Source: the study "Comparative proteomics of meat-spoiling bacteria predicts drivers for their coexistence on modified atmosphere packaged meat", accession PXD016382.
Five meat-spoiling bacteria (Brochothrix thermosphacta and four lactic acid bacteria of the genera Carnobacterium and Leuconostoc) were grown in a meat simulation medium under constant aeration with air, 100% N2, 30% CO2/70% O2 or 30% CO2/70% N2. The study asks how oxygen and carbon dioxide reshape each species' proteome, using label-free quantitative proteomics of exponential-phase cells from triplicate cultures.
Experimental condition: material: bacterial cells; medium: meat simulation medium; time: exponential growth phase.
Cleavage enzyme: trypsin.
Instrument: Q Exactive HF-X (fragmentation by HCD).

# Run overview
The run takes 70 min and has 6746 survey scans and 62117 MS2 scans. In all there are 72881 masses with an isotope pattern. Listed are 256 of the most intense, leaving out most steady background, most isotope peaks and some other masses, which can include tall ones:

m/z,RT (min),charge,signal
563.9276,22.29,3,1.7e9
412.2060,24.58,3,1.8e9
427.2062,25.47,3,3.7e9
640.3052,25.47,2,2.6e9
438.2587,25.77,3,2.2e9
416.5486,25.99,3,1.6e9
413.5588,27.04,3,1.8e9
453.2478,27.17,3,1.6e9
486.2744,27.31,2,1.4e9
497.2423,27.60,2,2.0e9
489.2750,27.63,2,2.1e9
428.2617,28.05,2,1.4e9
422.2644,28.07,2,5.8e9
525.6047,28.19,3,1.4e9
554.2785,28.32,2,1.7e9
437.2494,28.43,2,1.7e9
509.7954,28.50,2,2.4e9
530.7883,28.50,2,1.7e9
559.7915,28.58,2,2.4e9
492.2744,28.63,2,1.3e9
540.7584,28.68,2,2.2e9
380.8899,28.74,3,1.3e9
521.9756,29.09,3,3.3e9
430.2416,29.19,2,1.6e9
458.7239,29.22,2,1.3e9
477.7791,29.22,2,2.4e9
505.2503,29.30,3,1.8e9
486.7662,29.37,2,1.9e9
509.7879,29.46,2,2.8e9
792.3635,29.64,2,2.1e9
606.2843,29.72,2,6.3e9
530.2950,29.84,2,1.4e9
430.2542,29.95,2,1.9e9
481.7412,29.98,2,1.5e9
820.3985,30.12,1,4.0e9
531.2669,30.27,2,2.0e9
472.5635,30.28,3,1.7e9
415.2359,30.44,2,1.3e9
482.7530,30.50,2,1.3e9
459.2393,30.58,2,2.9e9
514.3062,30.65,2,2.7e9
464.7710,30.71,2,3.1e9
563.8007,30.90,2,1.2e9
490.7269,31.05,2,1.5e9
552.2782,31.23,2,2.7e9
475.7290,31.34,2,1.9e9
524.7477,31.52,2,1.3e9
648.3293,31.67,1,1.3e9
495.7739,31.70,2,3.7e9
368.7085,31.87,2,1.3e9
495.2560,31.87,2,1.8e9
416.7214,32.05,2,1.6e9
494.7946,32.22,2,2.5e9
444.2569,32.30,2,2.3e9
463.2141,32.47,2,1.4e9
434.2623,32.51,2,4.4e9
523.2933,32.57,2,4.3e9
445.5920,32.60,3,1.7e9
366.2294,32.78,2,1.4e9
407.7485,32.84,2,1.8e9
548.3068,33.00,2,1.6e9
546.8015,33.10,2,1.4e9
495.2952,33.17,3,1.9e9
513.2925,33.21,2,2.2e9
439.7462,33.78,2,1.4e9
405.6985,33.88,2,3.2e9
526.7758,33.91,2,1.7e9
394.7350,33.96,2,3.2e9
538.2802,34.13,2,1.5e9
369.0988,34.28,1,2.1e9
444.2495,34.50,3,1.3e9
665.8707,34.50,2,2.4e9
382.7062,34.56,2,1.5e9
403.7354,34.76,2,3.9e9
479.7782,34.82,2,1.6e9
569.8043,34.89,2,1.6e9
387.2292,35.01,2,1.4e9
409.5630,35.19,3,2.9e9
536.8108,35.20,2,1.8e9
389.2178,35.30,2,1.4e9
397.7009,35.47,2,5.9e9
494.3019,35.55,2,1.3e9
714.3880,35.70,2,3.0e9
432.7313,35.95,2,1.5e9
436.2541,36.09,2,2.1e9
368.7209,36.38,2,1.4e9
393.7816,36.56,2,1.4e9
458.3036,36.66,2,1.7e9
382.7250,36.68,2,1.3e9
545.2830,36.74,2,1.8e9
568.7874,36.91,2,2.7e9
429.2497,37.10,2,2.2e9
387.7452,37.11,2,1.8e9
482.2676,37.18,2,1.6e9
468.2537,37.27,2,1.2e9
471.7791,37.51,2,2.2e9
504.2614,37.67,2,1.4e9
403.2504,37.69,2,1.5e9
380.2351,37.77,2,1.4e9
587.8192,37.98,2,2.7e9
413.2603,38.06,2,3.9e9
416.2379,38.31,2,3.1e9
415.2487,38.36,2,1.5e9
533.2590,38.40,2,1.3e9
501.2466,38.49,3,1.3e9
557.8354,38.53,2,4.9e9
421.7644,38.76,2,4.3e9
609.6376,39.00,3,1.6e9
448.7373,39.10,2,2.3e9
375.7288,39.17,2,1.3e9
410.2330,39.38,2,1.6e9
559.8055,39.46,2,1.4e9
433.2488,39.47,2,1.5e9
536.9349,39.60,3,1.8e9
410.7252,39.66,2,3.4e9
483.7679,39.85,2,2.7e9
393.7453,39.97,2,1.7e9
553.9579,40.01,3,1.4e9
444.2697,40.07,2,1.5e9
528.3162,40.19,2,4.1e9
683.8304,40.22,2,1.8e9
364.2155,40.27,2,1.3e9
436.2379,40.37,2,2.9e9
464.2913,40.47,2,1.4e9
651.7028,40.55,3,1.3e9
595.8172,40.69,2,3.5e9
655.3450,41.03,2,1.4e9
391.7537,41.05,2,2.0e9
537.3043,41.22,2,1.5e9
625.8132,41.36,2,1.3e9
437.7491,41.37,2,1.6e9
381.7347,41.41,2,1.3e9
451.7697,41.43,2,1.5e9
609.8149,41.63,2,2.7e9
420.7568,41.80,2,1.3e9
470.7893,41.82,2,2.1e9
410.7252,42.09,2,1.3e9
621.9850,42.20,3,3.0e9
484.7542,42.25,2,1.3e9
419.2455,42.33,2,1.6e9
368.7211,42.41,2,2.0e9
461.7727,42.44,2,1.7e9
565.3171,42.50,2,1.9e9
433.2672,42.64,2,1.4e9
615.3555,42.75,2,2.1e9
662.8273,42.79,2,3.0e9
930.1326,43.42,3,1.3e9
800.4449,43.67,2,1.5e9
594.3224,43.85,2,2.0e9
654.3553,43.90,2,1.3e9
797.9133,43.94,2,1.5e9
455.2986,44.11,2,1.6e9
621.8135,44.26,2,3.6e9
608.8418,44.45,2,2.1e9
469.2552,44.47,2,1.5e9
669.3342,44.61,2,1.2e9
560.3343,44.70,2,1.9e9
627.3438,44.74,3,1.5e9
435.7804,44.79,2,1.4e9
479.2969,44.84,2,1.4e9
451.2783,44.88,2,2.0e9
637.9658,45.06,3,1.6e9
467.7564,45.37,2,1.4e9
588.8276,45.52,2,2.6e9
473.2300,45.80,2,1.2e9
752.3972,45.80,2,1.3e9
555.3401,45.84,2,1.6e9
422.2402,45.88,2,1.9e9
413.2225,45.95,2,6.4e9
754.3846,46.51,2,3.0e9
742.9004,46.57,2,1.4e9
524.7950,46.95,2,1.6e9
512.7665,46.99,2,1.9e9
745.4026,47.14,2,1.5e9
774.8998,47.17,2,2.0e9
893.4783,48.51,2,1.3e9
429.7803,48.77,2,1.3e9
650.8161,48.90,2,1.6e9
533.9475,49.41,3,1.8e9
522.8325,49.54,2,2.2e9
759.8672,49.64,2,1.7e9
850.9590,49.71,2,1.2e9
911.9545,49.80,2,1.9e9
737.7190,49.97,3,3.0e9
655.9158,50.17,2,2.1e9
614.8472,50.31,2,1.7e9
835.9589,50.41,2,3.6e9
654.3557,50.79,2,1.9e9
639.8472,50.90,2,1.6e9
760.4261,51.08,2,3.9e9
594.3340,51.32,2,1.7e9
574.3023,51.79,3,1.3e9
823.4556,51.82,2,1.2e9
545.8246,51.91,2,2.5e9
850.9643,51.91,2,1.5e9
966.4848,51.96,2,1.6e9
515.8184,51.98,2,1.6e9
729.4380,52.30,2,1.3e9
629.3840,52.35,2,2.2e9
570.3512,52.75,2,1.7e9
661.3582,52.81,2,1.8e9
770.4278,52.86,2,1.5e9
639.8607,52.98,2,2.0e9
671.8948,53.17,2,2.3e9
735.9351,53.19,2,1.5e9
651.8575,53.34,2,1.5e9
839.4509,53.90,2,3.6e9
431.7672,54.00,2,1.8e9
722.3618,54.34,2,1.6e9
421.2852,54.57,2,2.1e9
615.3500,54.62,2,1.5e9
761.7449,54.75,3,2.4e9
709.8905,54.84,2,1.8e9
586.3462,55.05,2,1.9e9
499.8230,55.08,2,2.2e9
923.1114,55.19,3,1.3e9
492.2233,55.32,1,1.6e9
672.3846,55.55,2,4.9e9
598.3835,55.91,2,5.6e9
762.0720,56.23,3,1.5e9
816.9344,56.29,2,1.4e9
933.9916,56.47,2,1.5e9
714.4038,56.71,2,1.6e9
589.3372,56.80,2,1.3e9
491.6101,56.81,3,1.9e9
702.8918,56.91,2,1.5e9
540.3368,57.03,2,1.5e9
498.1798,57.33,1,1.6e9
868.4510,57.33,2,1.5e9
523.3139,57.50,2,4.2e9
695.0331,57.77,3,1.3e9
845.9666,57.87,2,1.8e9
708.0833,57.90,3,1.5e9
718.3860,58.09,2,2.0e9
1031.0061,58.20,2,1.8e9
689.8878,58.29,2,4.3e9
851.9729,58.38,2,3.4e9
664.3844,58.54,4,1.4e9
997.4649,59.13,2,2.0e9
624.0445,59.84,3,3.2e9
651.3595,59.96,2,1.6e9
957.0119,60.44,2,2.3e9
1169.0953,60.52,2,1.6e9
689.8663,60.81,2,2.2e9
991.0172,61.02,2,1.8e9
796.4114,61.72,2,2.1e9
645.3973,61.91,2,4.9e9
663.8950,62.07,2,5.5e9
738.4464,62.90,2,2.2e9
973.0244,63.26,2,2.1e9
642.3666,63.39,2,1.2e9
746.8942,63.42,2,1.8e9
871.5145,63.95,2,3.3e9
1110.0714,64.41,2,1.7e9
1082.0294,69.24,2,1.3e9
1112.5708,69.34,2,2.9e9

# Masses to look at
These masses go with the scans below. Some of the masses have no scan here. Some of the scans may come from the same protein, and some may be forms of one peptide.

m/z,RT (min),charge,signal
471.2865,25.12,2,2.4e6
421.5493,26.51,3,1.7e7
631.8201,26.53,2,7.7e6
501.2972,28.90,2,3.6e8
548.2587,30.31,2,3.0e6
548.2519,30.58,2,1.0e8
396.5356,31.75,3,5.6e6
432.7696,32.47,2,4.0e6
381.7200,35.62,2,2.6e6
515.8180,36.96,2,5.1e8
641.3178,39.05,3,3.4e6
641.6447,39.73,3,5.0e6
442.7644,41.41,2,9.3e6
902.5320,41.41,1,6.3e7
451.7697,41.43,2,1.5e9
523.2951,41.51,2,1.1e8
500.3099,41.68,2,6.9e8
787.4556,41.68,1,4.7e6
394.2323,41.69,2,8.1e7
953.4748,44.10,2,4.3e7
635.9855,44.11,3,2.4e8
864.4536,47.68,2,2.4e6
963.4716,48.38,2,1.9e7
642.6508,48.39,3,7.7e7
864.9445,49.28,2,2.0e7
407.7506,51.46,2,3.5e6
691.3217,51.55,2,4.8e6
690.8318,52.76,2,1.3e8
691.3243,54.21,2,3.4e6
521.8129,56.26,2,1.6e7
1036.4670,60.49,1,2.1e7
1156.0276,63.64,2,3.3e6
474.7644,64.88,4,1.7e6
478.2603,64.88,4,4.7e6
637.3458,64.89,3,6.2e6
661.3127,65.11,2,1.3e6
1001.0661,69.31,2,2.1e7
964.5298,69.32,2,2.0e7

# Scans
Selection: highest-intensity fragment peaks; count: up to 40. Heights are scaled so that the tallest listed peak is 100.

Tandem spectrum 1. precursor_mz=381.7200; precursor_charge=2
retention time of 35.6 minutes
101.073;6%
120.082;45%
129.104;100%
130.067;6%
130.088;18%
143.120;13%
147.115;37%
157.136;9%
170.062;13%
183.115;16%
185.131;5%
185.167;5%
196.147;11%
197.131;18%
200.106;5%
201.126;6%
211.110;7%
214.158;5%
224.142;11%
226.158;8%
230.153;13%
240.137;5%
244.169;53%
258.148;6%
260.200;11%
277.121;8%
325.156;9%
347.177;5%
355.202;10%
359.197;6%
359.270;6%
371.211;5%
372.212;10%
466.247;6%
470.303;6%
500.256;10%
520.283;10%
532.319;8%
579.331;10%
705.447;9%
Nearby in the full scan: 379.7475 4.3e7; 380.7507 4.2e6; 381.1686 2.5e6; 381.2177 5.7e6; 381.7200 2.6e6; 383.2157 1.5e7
Explained peaks: no ion series assigned
Matches: unknown

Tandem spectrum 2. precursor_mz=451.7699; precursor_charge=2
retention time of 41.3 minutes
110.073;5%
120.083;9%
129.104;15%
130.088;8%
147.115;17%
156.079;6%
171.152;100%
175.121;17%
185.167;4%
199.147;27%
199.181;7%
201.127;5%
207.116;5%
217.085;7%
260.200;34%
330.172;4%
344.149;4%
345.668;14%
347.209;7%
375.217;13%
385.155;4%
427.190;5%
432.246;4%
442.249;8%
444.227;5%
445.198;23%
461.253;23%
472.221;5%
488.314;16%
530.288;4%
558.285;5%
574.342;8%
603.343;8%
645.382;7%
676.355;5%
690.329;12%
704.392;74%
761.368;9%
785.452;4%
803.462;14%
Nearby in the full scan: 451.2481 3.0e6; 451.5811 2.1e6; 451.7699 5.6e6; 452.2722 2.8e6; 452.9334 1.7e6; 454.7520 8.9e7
Explained peaks: y1 = 147.115, y2 = 260.200, y4 = 488.314, y5 = 603.343, y6 = 704.392, y7 = 803.462, b2 = 199.147, y1-H2O = 129.104, y1-NH3 = 130.088, y7-H2O = 785.452, a2 = 171.152, int VT = 201.127, int TD = 217.085, int TDL = 330.172, int DLD = 344.149, int TDLD = 445.198
Matches:
1) VVTDLDLK	0.99

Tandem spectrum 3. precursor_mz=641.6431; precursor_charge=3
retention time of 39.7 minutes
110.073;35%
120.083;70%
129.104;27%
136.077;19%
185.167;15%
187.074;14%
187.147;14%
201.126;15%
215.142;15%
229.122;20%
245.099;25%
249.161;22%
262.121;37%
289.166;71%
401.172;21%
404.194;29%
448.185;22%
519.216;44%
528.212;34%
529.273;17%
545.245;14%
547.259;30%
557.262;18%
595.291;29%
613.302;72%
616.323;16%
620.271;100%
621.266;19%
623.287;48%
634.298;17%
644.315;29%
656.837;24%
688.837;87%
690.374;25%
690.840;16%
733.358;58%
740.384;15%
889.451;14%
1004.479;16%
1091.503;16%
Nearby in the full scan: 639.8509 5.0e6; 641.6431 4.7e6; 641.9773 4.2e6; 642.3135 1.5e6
Explained peaks: y2 = 289.166, y3 = 404.194, y5 = 620.271, y6 = 733.358, y8 = 889.451, y9 = 1004.479, y12(2+) = 688.837, b2 = 187.074, b4 = 448.185, b5 = 547.259, b6 = 644.315, b10 = 1091.503, y12-CH4SO(2+) = 656.837, int IT-CO = 187.147, int IT = 215.142, int PM[Oxidation] = 245.099, int FN = 262.121, int PM[Oxidation]KDG = 545.245, imm. F = 120.083
Matches:
1) ADFNVPM[Oxidation]KDGVITN[Deamidated]DNR	0.95

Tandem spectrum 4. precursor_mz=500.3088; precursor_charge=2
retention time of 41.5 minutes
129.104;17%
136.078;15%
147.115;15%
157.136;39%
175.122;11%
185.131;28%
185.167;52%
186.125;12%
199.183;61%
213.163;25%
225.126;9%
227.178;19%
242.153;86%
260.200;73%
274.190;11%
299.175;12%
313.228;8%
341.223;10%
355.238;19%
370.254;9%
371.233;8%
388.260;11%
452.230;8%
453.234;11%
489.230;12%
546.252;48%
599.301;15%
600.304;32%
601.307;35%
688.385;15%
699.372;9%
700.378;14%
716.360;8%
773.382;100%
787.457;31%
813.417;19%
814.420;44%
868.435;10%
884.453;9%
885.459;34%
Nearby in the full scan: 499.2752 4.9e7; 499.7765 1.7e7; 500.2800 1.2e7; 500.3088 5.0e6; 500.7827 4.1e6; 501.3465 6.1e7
Explained peaks: y1 = 147.115, y2 = 260.200, y3 = 388.260, y5 = 688.385, y6 = 787.457, b2 = 213.163, y1-H2O = 129.104, y3-NH3 = 371.233, a2 = 185.167, imm. Y = 136.078
Matches:
1) LVVYHQLK	0.85
2) something unlisted	0.15
Further peaks fit a co-eluting peptide: LLGGIGPC[Carbamidomethyl]GR [z=2] - y1 = 175.122, b2 = 227.178, b4 = 341.223, y4 = 489.230, y5 = 546.252, y7 = 716.360, y8 = 773.382

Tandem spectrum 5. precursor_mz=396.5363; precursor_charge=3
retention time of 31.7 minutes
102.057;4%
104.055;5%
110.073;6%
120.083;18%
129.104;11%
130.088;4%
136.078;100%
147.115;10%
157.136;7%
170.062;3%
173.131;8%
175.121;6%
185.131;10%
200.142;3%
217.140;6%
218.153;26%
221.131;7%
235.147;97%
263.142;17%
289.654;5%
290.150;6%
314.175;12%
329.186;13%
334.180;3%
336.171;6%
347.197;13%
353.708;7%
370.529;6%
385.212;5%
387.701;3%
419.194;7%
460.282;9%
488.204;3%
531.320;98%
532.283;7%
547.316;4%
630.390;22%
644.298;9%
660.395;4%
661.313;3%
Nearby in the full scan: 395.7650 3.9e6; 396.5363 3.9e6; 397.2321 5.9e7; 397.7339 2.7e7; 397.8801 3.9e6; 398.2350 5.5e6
Explained peaks: no ion series assigned
Matches: unknown

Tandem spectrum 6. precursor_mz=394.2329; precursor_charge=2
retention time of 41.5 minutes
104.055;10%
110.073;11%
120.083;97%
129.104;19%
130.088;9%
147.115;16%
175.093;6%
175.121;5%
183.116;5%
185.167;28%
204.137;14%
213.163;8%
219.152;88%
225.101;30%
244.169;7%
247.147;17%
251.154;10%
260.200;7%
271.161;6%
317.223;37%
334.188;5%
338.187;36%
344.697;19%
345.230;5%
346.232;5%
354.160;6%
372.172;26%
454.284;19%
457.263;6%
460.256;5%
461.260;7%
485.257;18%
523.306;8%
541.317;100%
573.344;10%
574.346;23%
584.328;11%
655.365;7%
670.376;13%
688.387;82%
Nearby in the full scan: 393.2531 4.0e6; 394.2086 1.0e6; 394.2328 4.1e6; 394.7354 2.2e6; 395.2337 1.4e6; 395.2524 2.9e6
Explained peaks: y1 = 147.115, y2 = 204.137, y3 = 317.223, y4 = 454.284, y5 = 541.317, y5(2+) = 271.161, y6 = 688.387, y6(2+) = 344.697, b2 = 247.147, b5 = 584.328, y1-H2O = 129.104, y1-NH3 = 130.088, y5-H2O = 523.306, y6-H2O = 670.376, a2 = 219.152, int SH = 225.101, int HL = 251.154, int SHL = 338.187, int FSH-H2O = 354.160, int FSH = 372.172, int FSHL = 485.257, imm. H = 110.073, imm. F = 120.083
Matches:
1) VFSHLGK	0.99

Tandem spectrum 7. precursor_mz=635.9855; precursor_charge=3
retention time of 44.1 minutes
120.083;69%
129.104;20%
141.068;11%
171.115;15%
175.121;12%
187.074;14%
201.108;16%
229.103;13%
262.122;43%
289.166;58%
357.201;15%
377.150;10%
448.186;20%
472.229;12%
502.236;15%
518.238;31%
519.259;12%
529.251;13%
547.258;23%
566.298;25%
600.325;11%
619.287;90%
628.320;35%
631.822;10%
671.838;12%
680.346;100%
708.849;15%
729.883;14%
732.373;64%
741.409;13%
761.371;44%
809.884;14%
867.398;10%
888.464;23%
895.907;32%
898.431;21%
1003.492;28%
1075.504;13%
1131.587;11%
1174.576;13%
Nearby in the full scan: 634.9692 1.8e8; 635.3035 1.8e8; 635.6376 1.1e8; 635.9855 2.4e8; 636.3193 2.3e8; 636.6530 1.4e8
Against scan 3, the neutral mass is about 16.97 Da lighter. Shared peaks include that scan's b2, b4, b5 and y2. Moved by the same mass, divided by the ion's charge: that scan's y12(2+) to 680.346.
Explained peaks: y1 = 175.121, y2 = 289.166, y4 = 518.238, y5 = 619.287, y6 = 732.373, y8 = 888.464, y9 = 1003.492, y10 = 1131.587, y10(2+) = 566.298, y11(2+) = 631.822, y12(2+) = 680.346, y13(2+) = 729.883, b2 = 187.074, b4 = 448.186, b5 = 547.258, b10 = 1075.504, b11 = 1174.576, y12-NH3(2+) = 671.838, b10-H2O(2+) = 529.251, a5 = 519.259, int PM-CO = 201.108, int PM = 229.103, int FN = 262.122, int PMK = 357.201, int DFN = 377.150, int PMKD = 472.229, int PMKDGV = 628.320, imm. F = 120.083
Matches:
1) ADFNVPMKDGVITNDNR	0.99

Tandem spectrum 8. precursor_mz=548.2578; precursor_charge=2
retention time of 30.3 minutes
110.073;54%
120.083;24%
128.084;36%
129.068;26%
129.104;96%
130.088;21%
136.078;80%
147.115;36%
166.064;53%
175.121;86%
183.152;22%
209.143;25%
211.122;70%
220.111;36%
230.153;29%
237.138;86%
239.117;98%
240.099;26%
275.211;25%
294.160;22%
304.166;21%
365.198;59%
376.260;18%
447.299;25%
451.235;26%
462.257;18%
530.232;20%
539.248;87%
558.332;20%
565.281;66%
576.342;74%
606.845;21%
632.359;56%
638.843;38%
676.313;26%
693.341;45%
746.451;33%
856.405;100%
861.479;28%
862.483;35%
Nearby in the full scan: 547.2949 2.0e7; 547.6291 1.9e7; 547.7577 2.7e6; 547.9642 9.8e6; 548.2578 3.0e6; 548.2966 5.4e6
Explained peaks: y1 = 175.121, y2 = 304.166, y3 = 451.235, y4 = 565.281, y5 = 693.341, y6 = 856.405, b2 = 240.099, y5-NH3 = 676.313, prec-H2O(2+) = 539.248, imm. F = 120.083, imm. Y = 136.078
Matches:
1) [Gln->pyro-Glu]-QQYQNFER	0.90

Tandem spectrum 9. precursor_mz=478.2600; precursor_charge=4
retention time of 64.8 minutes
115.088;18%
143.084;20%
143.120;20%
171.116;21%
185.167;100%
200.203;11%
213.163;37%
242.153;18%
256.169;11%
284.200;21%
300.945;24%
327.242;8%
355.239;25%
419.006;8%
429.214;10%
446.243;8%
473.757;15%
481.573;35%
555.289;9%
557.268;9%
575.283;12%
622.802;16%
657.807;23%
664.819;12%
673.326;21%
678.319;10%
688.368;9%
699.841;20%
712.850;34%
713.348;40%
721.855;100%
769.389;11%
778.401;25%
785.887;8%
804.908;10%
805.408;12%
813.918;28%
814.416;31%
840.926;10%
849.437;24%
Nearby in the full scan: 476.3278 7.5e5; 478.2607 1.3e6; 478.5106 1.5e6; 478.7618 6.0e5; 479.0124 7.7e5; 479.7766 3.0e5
Explained peaks: y4 = 446.243, y5 = 575.283, y6 = 688.368, y10(2+) = 622.802, y11(2+) = 673.326, y12(2+) = 721.855, y13(2+) = 778.401, y14(2+) = 813.918, y15(2+) = 849.437, b2 = 213.163, b3 = 284.200, b4 = 355.239, y4-NH3 = 429.214, y5-H2O = 557.268, y11-NH3(2+) = 664.819, y12-H2O(2+) = 712.850, y12-NH3(2+) = 713.348, y13-H2O(2+) = 769.389, y14-H2O(2+) = 804.908, y14-NH3(2+) = 805.408, y15-NH3(2+) = 840.926, a2 = 185.167, a4 = 327.242, prec-H2O(4+) = 473.757, int AA-CO = 115.088, int AA = 143.084, int VA-CO = 143.120, int VA = 171.116, int VAA = 242.153, int AAL = 256.169, y14(2+) 13C = 814.416
Matches:
1) IVAALPTLEYILEQNGK with a calcium ion in place of two protons (+37.947 Da) (unlocalised)	0.45
2) IVAALPTIEYILEQNGK plus a calcium ion in place of two protons (+37.947 Da), site not determined	0.45

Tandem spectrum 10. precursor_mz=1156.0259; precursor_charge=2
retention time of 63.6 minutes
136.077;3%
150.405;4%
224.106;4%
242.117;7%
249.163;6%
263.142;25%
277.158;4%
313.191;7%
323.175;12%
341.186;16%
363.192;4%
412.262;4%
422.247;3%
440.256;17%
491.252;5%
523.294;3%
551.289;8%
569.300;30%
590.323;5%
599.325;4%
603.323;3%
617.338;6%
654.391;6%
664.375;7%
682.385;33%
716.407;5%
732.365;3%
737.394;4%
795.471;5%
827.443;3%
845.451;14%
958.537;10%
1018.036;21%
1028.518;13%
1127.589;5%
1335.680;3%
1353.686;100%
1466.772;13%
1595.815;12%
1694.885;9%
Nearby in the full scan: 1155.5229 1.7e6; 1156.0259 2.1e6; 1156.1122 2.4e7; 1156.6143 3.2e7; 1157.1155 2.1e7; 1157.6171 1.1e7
Explained peaks: y2 = 263.142, y4 = 491.252
Matches:
1) NDDPFATSGQQIDISDDDLPF isolated at M+1	0.60
2) something unlisted	0.40

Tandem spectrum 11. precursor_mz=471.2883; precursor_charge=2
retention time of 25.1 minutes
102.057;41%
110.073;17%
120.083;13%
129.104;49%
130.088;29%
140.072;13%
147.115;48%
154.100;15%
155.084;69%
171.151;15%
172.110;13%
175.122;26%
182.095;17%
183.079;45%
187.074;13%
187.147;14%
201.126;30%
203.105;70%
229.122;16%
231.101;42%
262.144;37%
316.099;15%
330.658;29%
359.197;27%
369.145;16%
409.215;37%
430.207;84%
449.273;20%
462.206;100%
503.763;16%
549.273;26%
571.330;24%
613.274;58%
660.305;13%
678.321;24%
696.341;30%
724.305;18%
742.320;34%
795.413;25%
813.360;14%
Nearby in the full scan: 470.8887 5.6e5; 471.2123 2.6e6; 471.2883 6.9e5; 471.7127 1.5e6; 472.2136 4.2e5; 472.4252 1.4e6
Explained peaks: y1 = 175.122, y5 = 571.330, y4-NH3(2+) = 229.122, a2 = 187.147
Matches:
1) TLRPVAER	0.90

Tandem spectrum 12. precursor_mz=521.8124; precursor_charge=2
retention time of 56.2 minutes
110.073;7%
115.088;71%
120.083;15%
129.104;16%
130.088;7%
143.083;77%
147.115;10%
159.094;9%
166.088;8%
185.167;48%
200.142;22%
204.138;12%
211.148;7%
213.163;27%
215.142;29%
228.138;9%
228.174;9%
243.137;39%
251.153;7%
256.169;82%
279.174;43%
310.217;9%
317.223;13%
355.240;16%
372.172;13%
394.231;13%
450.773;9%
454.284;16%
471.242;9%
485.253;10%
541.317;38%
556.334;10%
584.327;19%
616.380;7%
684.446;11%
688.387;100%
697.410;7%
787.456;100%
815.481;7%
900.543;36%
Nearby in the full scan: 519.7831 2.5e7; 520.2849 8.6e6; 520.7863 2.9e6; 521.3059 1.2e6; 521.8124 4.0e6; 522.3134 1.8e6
Compared with scan 6, this peptide measures about 255.16 Da heavier. Shared peaks include scan 6's y1, y2, y3, y4, y5 and y6.
Explained peaks: y1 = 147.115, y2 = 204.138, y3 = 317.223, y4 = 454.284, y5 = 541.317, y6 = 688.387, y7 = 787.456, y7(2+) = 394.231, y8 = 900.543, y8(2+) = 450.773, b1 = 143.083, b2 = 256.169, b3 = 355.240, y1-H2O = 129.104, y1-NH3 = 130.088, a1 = 115.088, a2 = 228.174, int IV-CO = 185.167, int IV = 213.163, int HL = 251.153, int FSH = 372.172, int VFSH = 471.242, imm. H = 110.073, imm. F = 120.083
Matches:
1) [Carbamyl]-VIVFSHLGK	0.85
2) something unlisted	0.15

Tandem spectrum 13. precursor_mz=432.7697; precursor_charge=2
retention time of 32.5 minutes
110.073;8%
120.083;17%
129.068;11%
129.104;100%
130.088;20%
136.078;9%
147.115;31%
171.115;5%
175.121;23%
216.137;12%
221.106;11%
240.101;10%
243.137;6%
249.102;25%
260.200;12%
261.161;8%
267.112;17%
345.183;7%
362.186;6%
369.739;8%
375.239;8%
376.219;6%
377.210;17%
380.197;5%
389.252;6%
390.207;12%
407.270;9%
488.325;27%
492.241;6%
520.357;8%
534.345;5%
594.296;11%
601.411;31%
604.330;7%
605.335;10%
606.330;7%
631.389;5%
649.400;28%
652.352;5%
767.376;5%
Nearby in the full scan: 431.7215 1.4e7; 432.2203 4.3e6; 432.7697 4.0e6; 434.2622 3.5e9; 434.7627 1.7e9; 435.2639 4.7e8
Explained peaks: y1 = 147.115, y2 = 260.200, y3 = 407.270, y4 = 520.357, y5 = 649.400, y6(2+) = 389.252, b2 = 216.137, b3 = 345.183, b5 = 605.335, y1-H2O = 129.104, y1-NH3 = 130.088, y5-H2O = 631.389, int EIF = 390.207, imm. F = 120.083
Matches:
1) SKEIFIK	0.90

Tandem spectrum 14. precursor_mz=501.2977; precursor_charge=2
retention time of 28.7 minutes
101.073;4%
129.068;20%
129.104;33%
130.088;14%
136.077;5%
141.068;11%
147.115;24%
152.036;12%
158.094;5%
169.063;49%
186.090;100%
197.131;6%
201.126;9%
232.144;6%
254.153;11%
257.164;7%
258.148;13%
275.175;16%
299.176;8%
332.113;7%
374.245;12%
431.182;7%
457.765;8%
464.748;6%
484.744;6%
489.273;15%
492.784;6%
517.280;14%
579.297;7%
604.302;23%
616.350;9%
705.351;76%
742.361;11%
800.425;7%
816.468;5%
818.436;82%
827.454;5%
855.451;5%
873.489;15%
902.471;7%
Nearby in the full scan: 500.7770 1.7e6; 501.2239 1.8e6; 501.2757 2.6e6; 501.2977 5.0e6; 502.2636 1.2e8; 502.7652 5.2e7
Explained peaks: y2 = 232.144, y5 = 517.280, y6 = 616.350, y8 = 816.468, y9 = 873.489, y1-NH3 = 158.094, prec-NH3(2+) = 492.784
Matches:
1) KGSLVGVEGR	0.90
Further peaks fit a co-eluting peptide: GQLTDDVQK [z=2] - y1 = 147.115, b2 = 186.090, y2 = 275.175, b3 = 299.176, y3 = 374.245, y4 = 489.273, y5 = 604.302, y6 = 705.351, y7 = 818.436

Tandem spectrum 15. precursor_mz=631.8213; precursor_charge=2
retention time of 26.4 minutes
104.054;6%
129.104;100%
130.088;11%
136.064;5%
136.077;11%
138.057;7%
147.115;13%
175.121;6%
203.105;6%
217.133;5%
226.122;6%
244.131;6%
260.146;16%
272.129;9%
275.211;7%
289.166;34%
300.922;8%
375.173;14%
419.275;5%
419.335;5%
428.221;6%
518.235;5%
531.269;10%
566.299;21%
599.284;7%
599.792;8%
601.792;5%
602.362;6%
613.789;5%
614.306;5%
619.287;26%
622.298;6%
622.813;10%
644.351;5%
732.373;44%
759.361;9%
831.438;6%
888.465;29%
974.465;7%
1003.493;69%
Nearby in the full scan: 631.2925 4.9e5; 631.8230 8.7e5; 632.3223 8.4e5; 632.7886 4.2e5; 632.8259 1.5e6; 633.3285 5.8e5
Against scan 7, this peptide measures about 643.31 Da lighter. Shared peaks include scan 7's y1, y2, y4, y5, y6, y8, y9 and y10(2+). Moved by the same mass: that scan's b11 to 531.269 (b5 here).
Explained peaks: y1 = 175.121, y2 = 289.166, y4 = 518.235, y5 = 619.287, y6 = 732.373, y7 = 831.438, y8 = 888.465, y9 = 1003.493, y10(2+) = 566.299, b2 = 260.146, b3 = 375.173, b5 = 531.269, b6 = 644.351, b9 = 974.465, prec-H2O(2+) = 622.813, int KD = 244.131, int DGV = 272.129, imm. M = 104.054
Matches:
1) MKDGVITNDNR	0.99

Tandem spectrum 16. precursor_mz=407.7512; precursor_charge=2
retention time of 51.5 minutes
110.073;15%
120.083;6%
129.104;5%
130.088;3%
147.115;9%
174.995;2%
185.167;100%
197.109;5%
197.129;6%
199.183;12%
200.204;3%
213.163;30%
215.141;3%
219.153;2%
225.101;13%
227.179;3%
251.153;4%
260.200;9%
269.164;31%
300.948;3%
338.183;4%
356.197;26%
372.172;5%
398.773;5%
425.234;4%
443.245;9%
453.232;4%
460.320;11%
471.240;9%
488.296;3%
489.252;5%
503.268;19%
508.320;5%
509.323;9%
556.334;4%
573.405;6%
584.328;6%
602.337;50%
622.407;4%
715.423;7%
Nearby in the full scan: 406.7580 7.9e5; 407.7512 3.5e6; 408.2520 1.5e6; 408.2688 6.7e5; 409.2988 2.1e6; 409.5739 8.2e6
Explained peaks: y2 = 269.164, y3 = 356.197, y4 = 503.268, y5 = 602.337, y6 = 715.423, b2 = 213.163, y2-H2O = 251.153, y3-H2O = 338.183, y5-H2O = 584.328, a2 = 185.167, int SH = 225.101, int FSH = 372.172, int VFSH = 471.240, imm. H = 110.073, imm. F = 120.083
Matches:
1) VIVFSHL	0.99

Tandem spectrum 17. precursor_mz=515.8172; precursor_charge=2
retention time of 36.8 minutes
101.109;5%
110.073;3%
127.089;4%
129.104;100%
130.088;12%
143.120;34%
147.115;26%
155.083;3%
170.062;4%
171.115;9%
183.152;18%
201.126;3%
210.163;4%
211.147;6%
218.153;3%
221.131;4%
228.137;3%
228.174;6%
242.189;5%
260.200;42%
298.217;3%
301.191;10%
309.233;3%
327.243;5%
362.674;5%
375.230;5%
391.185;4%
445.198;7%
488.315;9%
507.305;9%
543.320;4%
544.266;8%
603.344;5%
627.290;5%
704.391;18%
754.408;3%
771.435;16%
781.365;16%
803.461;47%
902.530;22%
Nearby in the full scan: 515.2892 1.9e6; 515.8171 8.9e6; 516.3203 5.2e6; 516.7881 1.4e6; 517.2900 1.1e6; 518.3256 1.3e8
Compared with scan 2, this peptide measures about 128.09 Da heavier. The peaks in common include scan 2's y1, y2, y4, y5, y6 and y7. Shifted by that mass: scan 2's b2 to 327.243 (b3 here).
Explained peaks: y1 = 147.115, y2 = 260.200, y3 = 375.230, y4 = 488.315, y5 = 603.344, y6 = 704.391, y7 = 803.461, y8 = 902.530, b2 = 228.174, b3 = 327.243, b5 = 543.320, b7 = 771.435, y1-H2O = 129.104, y1-NH3 = 130.088, y2-H2O = 242.189, b2-H2O = 210.163, b2-NH3 = 211.147, b3-H2O = 309.233, b7-NH3 = 754.408, a1 = 101.109, prec-NH3(2+) = 507.305, int VT = 201.126, int TDLD = 445.198
Matches:
1) KVVTDLDLK	0.99

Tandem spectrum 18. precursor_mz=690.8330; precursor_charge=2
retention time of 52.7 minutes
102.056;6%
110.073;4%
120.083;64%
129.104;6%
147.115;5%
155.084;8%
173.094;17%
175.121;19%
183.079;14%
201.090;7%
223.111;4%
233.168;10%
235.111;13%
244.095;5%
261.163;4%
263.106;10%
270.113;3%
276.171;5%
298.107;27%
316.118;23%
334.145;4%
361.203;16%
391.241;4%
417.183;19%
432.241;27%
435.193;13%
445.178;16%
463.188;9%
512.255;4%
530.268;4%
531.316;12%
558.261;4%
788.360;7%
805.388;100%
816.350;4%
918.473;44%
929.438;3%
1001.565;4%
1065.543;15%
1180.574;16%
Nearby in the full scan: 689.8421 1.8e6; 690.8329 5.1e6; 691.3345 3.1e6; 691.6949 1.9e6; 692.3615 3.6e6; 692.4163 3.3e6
Explained peaks: y1 = 175.121, y2 = 361.203, y3 = 432.241, y4 = 531.316, y6 = 805.388, y7 = 918.473, y8 = 1065.543, y9 = 1180.574, b2 = 201.090, b3 = 316.118, b4 = 463.188, y6-NH3 = 788.360, b2-H2O = 183.079, b3-H2O = 298.107, b4-H2O = 445.178, b5-H2O = 558.261, a1 = 102.056, a2 = 173.094, a4 = 435.193, int FI-CO = 233.168, int DF-CO = 235.111, int FI = 261.163, int DF = 263.106, int ADF = 334.145, imm. F = 120.083
Matches:
1) EADFINC[Carbamidomethyl]VAWR	0.99

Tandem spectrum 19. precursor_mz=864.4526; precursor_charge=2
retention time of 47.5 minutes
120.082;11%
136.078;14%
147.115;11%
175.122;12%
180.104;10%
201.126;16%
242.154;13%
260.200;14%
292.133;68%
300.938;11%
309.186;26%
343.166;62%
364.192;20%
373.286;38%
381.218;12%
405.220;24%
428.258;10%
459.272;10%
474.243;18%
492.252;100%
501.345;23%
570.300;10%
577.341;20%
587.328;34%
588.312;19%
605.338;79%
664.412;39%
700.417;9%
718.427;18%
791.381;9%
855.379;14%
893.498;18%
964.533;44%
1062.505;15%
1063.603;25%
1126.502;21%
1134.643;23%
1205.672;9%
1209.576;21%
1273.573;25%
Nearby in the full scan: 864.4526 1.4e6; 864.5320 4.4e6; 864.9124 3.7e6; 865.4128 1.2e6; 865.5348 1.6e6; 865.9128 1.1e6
Explained peaks: y1 = 175.122, y4 = 459.272, y8 = 893.498, y9 = 964.533, y10 = 1063.603, y11 = 1134.643, y12 = 1205.672, imm. F = 120.082, imm. Y = 136.078
Matches:
1) YTSNGAAVASFTVAVNR	0.90

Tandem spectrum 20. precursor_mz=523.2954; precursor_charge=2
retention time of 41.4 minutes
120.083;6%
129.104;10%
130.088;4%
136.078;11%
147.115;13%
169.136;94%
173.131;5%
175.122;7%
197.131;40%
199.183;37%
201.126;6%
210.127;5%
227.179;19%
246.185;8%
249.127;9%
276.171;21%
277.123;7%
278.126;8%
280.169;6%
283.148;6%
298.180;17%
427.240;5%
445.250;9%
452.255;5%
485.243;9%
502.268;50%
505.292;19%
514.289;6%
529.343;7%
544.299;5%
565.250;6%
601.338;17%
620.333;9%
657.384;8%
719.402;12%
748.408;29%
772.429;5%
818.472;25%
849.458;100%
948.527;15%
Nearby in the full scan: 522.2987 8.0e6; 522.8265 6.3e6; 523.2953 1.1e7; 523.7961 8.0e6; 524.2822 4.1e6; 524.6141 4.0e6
Explained peaks: y1 = 175.122, y2 = 276.171, y4 = 502.268, y5 = 601.338, y6 = 748.408, y7 = 849.458, y8 = 948.527, b2 = 197.131, b3 = 298.180, b4 = 445.250, y4-NH3 = 485.243, b3-H2O = 280.169, b4-H2O = 427.240, a2 = 169.136, prec-H2O(2+) = 514.289, int VT-CO = 173.131, int VT = 201.126, int TF = 249.127, imm. F = 120.083
Matches:
1) PVTFVPETR	0.99

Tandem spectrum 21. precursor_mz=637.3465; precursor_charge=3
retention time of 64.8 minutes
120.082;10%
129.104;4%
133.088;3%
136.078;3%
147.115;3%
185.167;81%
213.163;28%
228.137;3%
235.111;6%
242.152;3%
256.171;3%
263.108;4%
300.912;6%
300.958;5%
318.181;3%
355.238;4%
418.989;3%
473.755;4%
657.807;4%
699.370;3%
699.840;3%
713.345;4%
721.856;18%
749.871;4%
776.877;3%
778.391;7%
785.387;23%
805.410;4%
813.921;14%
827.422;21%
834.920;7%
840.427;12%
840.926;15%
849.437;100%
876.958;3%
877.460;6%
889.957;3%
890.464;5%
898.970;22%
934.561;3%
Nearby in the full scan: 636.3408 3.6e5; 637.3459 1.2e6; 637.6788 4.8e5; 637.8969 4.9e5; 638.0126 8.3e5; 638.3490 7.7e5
Explained peaks: y1 = 147.115, y3 = 318.181, y12(2+) = 721.856, y13(2+) = 778.391, y14(2+) = 813.921, y15(2+) = 849.437, y16(2+) = 898.970, b2 = 213.163, b4 = 355.238, y1-H2O = 129.104, y8-H2O(2+) = 473.755, y12-NH3(2+) = 713.345, y14-NH3(2+) = 805.410, y15-H2O(2+) = 840.427, y15-NH3(2+) = 840.926, y16-NH3(2+) = 890.464, a2 = 185.167, int VAA = 242.152, int AAL = 256.171, imm. Y = 136.078
Matches:
1) IVAALPTLEYILEQNGK plus a calcium ion in place of two protons (+37.947 Da), site not determined	0.20
2) IVAALPTIEYILEQNGK with a calcium ion in place of two protons (+37.947 Da); the site is not settled	0.20
3) something unlisted	0.60

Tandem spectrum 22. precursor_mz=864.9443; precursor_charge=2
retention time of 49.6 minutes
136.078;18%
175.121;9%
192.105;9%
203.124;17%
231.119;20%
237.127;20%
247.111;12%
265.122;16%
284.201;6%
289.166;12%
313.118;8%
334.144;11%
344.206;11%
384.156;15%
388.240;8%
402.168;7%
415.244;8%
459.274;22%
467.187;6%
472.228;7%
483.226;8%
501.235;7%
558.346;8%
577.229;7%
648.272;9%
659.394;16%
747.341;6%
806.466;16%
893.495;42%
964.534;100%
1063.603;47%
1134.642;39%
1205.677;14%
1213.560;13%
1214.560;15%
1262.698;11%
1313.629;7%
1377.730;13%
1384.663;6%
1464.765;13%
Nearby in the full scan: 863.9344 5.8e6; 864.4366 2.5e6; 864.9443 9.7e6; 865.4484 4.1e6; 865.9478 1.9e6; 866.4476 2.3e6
Compared with scan 19, this peptide measures about 0.98 Da heavier. Shared peaks include scan 19's y1, y4, y8, y9, y10, y11 and y12.
Explained peaks: y1 = 175.121, y2 = 289.166, y4 = 459.274, y5 = 558.346, y6 = 659.394, y7 = 806.466, y8 = 893.495, y9 = 964.534, y10 = 1063.603, y11 = 1134.642, y12 = 1205.677, y13 = 1262.698, y14 = 1377.730, y15 = 1464.765, b2 = 265.122, b4 = 467.187, b2-H2O = 247.111, b3-H2O = 334.144, b6-H2O = 577.229, b7-H2O = 648.272, b8-H2O = 747.341, a2 = 237.127, imm. Y = 136.078
Matches:
1) YTSN[Deamidated]GAAVASFTVAVNR	0.99

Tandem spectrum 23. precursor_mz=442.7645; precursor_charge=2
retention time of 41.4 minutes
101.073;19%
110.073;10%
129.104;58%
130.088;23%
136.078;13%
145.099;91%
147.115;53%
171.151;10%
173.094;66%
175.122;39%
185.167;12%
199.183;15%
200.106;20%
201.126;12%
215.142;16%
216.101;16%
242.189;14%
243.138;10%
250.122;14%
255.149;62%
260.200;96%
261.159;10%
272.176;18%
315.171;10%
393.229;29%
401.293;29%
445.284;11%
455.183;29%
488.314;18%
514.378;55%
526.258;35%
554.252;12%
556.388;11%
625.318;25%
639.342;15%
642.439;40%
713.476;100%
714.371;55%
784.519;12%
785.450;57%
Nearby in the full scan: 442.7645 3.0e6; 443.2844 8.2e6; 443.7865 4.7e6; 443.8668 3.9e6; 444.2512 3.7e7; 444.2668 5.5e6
Explained peaks: y1 = 147.115, y2 = 260.200, y4 = 488.314, y7 = 785.450, y7(2+) = 393.229, y1-H2O = 129.104, y1-NH3 = 130.088, y2-H2O = 242.189, a2 = 171.151
Matches:
1) VVTD[Dehydrated]LDLK	0.45
2) VVT[Dehydrated]DLDLK	0.45
3) something unlisted	0.10

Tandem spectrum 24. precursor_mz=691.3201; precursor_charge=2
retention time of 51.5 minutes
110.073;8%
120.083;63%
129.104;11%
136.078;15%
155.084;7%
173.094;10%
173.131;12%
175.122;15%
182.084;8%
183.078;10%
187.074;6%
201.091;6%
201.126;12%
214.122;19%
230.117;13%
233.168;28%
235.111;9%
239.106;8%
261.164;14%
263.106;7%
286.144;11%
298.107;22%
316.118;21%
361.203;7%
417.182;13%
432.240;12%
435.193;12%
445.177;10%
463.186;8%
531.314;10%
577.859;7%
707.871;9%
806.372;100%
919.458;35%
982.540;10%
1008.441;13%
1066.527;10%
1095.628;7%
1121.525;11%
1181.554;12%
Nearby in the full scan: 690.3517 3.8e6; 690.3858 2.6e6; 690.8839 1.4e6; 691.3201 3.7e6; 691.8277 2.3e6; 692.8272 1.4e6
Compared with scan 18, the neutral mass is about 0.97 Da heavier. Shared peaks include scan 18's b2, b3, b4, y1, y2, y3 and y4. Moved by the same mass: that scan's y6 to 806.372, y7 to 919.458, y8 to 1066.527, y9 to 1181.554.
Explained peaks: y1 = 175.122, y2 = 361.203, y3 = 432.240, y4 = 531.314, y6 = 806.372, y7 = 919.458, y8 = 1066.527, y9 = 1181.554, b2 = 201.091, b3 = 316.118, b4 = 463.186, b2-H2O = 183.078, b3-H2O = 298.107, b4-H2O = 445.177, a2 = 173.094, a4 = 435.193, int AD = 187.074, int FI-CO = 233.168, int DF-CO = 235.111, int FI = 261.164, int DF = 263.106, imm. F = 120.083
Matches:
1) EADFIN[Deamidated]C[Carbamidomethyl]VAWR	0.99

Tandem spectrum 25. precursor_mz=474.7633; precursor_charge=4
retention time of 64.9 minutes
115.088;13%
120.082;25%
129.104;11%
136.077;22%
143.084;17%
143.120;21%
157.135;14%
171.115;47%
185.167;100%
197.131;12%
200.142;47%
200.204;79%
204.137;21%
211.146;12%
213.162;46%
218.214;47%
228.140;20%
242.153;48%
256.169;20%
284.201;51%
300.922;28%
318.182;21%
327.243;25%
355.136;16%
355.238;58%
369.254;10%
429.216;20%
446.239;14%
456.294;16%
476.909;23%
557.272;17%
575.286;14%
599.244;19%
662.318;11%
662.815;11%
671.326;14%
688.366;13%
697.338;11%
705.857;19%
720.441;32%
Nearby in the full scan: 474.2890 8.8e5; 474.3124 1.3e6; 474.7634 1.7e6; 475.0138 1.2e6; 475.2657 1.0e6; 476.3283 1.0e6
Explained peaks: y2 = 204.137, y3 = 318.182, y4 = 446.239, y5 = 599.244, b2 = 213.162, b3 = 284.201, b4 = 355.238, y1-H2O = 129.104, y4-NH3 = 429.216, y12-H2O(2+) = 705.857, a2 = 185.167, a4 = 327.243, int VAA = 242.153, int AAL = 256.169, imm. Y = 136.077
Matches:
1) IVAALPTLEYILEQNGK, carrying an aluminium ion in place of three protons (+23.958 Da) at an undetermined site	0.20
2) IVAALPTIEYILEQNGK, carrying an aluminium ion in place of three protons (+23.958 Da) at an undetermined site	0.20
3) something unlisted	0.60

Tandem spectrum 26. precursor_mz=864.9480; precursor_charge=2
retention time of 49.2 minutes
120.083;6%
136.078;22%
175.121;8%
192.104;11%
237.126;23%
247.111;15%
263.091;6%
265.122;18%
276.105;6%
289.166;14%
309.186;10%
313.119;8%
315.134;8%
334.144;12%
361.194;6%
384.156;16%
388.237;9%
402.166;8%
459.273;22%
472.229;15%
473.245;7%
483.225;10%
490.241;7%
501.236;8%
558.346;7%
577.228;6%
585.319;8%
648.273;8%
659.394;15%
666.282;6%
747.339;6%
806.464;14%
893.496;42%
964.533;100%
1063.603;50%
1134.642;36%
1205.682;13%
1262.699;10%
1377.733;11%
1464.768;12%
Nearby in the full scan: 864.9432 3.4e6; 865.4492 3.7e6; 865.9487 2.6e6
The same precursor as scan 22 and at about the same time. Recurring here: scan 22's y8, y9, y10, y11, y12, y13, y14 and y15.
Explained peaks: y1 = 175.121, y2 = 289.166, y3 = 388.237, y4 = 459.273, y5 = 558.346, y6 = 659.394, y7 = 806.464, y8 = 893.496, y9 = 964.533, y10 = 1063.603, y11 = 1134.642, y12 = 1205.682, y13 = 1262.699, y14 = 1377.733, y15 = 1464.768, b2 = 265.122, b7 = 666.282, b2-H2O = 247.111, b3-H2O = 334.144, b6-H2O = 577.228, b7-H2O = 648.273, b8-H2O = 747.339, a2 = 237.126, int N[Deamidated]GAA = 315.134, imm. F = 120.083, imm. Y = 136.078
Matches:
1) YTSN[Deamidated]GAAVASFTVAVNR	0.99

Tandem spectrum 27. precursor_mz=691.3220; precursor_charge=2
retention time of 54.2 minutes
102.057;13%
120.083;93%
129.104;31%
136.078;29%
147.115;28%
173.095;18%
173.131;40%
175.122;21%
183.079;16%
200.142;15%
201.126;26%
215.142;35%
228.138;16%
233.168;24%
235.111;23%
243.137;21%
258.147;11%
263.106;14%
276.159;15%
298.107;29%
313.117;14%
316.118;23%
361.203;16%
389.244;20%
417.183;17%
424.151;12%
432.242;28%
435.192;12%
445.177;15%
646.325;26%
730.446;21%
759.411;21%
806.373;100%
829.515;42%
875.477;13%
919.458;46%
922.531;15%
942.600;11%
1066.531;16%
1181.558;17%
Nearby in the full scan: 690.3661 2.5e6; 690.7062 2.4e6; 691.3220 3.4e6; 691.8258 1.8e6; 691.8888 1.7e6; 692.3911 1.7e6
The same precursor as scan 24, but 3 min later. Recurring here: that scan's b3, y1, y2, y3, y6, y7, y8 and y9.
Explained peaks: y1 = 175.122, y2 = 361.203, y3 = 432.242, y6 = 806.373, y7 = 919.458, y8 = 1066.531, y9 = 1181.558, b3 = 316.118, b2-H2O = 183.079, b3-H2O = 298.107, b4-H2O = 445.177, a1 = 102.057, a2 = 173.095, int DF-CO = 235.111, int DF = 263.106, imm. F = 120.083
Matches:
1) EADFIN[Deamidated]C[Carbamidomethyl]VAWR	0.95

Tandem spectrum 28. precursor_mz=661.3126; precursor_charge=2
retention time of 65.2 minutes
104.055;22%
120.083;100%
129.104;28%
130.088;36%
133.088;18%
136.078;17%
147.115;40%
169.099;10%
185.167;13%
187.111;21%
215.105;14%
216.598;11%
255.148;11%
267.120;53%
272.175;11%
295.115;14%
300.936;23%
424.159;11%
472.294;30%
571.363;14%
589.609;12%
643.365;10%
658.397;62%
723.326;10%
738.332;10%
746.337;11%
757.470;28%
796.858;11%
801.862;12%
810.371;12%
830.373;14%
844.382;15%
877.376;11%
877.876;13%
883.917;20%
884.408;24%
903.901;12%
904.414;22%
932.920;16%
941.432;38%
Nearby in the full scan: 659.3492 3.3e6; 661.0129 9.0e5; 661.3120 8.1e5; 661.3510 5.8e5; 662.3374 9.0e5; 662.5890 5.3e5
Explained peaks: no ion series assigned
Matches: not identified

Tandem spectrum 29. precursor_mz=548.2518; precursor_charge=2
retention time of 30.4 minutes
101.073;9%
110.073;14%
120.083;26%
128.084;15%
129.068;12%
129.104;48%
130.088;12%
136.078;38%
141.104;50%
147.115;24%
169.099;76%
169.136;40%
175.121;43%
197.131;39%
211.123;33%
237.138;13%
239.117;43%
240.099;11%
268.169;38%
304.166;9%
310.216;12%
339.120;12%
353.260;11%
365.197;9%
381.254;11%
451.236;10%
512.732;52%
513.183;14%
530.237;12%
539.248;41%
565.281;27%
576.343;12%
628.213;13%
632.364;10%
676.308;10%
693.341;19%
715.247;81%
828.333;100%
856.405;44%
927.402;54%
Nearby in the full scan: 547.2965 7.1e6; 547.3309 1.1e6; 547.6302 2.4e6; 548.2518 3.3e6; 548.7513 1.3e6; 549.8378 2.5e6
Same precursor as scan 8 and at about the same time. Shared peaks include that scan's b2, y1, y2, y3, y4, y5 and y6.
Explained peaks: y1 = 175.121, y2 = 304.166, y3 = 451.236, y4 = 565.281, y5 = 693.341, y6 = 856.405, b2 = 240.099, y5-NH3 = 676.308, prec-H2O(2+) = 539.248, imm. Q = 101.073, imm. F = 120.083, imm. Y = 136.078
Matches:
1) [Gln->pyro-Glu]-QQYQNFER	0.99

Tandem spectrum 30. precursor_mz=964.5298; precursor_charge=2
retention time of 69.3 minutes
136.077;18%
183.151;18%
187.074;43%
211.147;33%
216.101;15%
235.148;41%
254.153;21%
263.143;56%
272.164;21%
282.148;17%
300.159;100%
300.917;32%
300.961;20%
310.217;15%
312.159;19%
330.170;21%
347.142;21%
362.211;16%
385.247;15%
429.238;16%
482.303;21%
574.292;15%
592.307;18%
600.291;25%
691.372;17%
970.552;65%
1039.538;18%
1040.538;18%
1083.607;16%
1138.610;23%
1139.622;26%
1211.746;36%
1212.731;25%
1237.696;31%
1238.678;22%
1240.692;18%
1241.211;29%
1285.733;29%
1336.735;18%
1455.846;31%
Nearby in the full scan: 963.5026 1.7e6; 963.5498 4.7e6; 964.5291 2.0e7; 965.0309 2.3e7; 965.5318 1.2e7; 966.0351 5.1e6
Explained peaks: y9 = 1039.538, y10 = 1138.610, y12 = 1336.735, b2 = 263.143, b3 = 362.211, b5 = 592.307, b6 = 691.372, b5-H2O = 574.292, a2 = 235.148, int VTE-H2O = 312.159, int VTE = 330.170, int VTEV = 429.238, imm. Y = 136.077, y9 13C = 1040.538, y10 13C = 1139.622
Matches:
1) VYVTEVVVDTFSLLESK	0.90

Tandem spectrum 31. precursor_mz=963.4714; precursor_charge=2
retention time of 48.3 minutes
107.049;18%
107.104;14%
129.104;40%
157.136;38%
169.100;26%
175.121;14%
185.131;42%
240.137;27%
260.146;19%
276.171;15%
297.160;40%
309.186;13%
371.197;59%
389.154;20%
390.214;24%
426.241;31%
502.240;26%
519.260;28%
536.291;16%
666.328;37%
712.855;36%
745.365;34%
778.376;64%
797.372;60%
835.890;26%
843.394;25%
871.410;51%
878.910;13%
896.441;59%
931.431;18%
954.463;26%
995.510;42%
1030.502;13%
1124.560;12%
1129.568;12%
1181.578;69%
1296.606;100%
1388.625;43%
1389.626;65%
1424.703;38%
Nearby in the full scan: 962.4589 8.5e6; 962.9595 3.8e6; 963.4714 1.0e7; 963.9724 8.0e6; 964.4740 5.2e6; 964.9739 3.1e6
Explained peaks: y1 = 175.121, y2 = 276.171, y3 = 390.214, y4 = 519.260, y5 = 666.328, y6 = 797.372, y7 = 896.441, y8 = 995.510, y9 = 1124.560, y10 = 1181.578, y11 = 1296.606, y12 = 1424.703, y12(2+) = 712.855, y13(2+) = 778.376, y14(2+) = 835.890, y15(2+) = 871.410, b2 = 185.131, b4 = 371.197, b5 = 502.240, b7 = 745.365, b9 = 931.431, b10 = 1030.502, b11 = 1129.568, a2 = 157.136, prec-H2O(2+) = 954.463, int MK = 260.146
Matches:
1) AIADMKDGEVVMFENTR	0.99

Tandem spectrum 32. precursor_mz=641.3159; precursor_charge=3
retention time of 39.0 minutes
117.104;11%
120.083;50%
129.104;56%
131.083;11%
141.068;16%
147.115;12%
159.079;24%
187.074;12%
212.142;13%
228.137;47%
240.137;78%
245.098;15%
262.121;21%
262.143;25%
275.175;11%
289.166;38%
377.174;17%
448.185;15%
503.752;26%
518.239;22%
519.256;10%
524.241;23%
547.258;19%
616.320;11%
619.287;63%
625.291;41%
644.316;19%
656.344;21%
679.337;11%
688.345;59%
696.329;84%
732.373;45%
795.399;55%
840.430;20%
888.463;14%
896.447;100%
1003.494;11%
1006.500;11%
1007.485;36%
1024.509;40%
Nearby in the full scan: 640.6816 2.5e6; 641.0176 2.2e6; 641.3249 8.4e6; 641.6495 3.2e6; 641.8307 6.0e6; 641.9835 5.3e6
Against scan 3, this peptide measures about 0.98 Da lighter. The peaks in common include that scan's b2, b4, b5, b6 and y2. Moved by the same mass, divided by the ion's charge: scan 3's y5 to 619.287, y6 to 732.373, y8 to 888.463, y9 to 1003.494, y12(2+) to 688.345.
Explained peaks: y2 = 289.166, y4 = 518.239, y5 = 619.287, y6 = 732.373, y8 = 888.463, y9 = 1003.494, y12(2+) = 688.345, b2 = 187.074, b4 = 448.185, b5 = 547.258, b6 = 644.316, y12-CH4SO(2+) = 656.344, y12-H2O(2+) = 679.337, a2 = 159.079, a6 = 616.320, imm. F = 120.083
Matches:
1) ADFNVPM[Oxidation]KDGVITNDNR	0.99
Further peaks fit a co-eluting peptide: GTVQTVATFDDK [z=2] - y1 = 147.115, y2 = 262.143, y3 = 377.174, y4 = 524.241, y5 = 625.291, y6 = 696.329, y7 = 795.399, y8 = 896.447, y9 = 1024.509

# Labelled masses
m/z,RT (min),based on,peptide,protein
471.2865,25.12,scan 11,TLRPVAER,pgk
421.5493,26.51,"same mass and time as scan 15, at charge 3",MKDGVITNDNR,pgk
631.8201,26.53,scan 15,MKDGVITNDNR,pgk
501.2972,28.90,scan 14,KGSLVGVEGR,ssb
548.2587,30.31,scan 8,[Gln->pyro-Glu]-QQYQNFER,ssb
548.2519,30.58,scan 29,[Gln->pyro-Glu]-QQYQNFER,ssb
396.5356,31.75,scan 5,unassigned,-
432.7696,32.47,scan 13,SKEIFIK,-
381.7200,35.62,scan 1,unassigned,-
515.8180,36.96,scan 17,KVVTDLDLK,pgk
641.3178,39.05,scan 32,ADFNVPM[Oxidation]KDGVITNDNR,pgk
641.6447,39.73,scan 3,ADFNVPM[Oxidation]KDGVITN[Deamidated]DNR,pgk
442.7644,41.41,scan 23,VVTD[Dehydrated]LDLK (site uncertain),pgk
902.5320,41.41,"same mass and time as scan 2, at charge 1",VVTDLDLK,pgk
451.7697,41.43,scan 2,VVTDLDLK,pgk
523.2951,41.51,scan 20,PVTFVPETR,pgk
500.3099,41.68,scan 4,LVVYHQLK,-
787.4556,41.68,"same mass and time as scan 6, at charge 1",VFSHLGK,pgk
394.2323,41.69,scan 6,VFSHLGK,pgk
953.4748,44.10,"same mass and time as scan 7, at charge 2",ADFNVPMKDGVITNDNR,pgk
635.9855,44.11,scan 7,ADFNVPMKDGVITNDNR,pgk
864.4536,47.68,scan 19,YTSNGAAVASFTVAVNR,ssb
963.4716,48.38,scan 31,AIADMKDGEVVMFENTR,pgk
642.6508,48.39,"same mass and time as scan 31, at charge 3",AIADMKDGEVVMFENTR,pgk
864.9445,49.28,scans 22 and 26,YTSN[Deamidated]GAAVASFTVAVNR,ssb
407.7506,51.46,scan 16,VIVFSHL,pgk
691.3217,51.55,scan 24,EADFIN[Deamidated]C[Carbamidomethyl]VAWR,ssb
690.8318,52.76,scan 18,EADFINC[Carbamidomethyl]VAWR,ssb
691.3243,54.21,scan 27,EADFIN[Deamidated]C[Carbamidomethyl]VAWR,ssb
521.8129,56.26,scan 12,[Carbamyl]-VIVFSHLGK,pgk
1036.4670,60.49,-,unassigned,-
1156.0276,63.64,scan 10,NDDPFATSGQQIDISDDDLPF isolated at M+1 (uncertain),"ssb, if the peptide is right"
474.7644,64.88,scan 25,"IVAALPTLEYILEQNGK plus an aluminium ion in place of three protons (+23.958 Da), site not determined (only a guess)","pgk, if the peptide is right"
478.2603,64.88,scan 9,IVAALPTLEYILEQNGK + a calcium ion in place of two protons (+37.947 Da) (site open) (I or L uncertain),pgk
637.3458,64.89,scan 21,"IVAALPTLEYILEQNGK plus a calcium ion in place of two protons (+37.947 Da), site not determined (only a guess)","pgk, if the peptide is right"
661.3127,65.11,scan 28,unassigned,-
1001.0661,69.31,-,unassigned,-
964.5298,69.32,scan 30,VYVTEVVVDTFSLLESK,ssb

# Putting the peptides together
- Scans 2, 3, 6, 7, 9, 11, 12, 15, 16, 17, 20, 23, 31 and 32: 11 peptides of Phosphoglycerate kinase (pgk, A0A5F0N648). These scans cover residues 4-12, 20-62, 73-80, 88-96 and 103-119 of its 394 residues. Scans 21 and 25 may belong here too.
- Scans 8, 14, 18, 19, 22, 24, 26, 27, 29 and 30: 5 peptides of Single-stranded DNA-binding protein (ssb, A0A2R8A455). These scans cover residues 19-35, 45-55, 67-76, 90-106 and 163-170 of its 191 residues. Scan 10 may belong here too.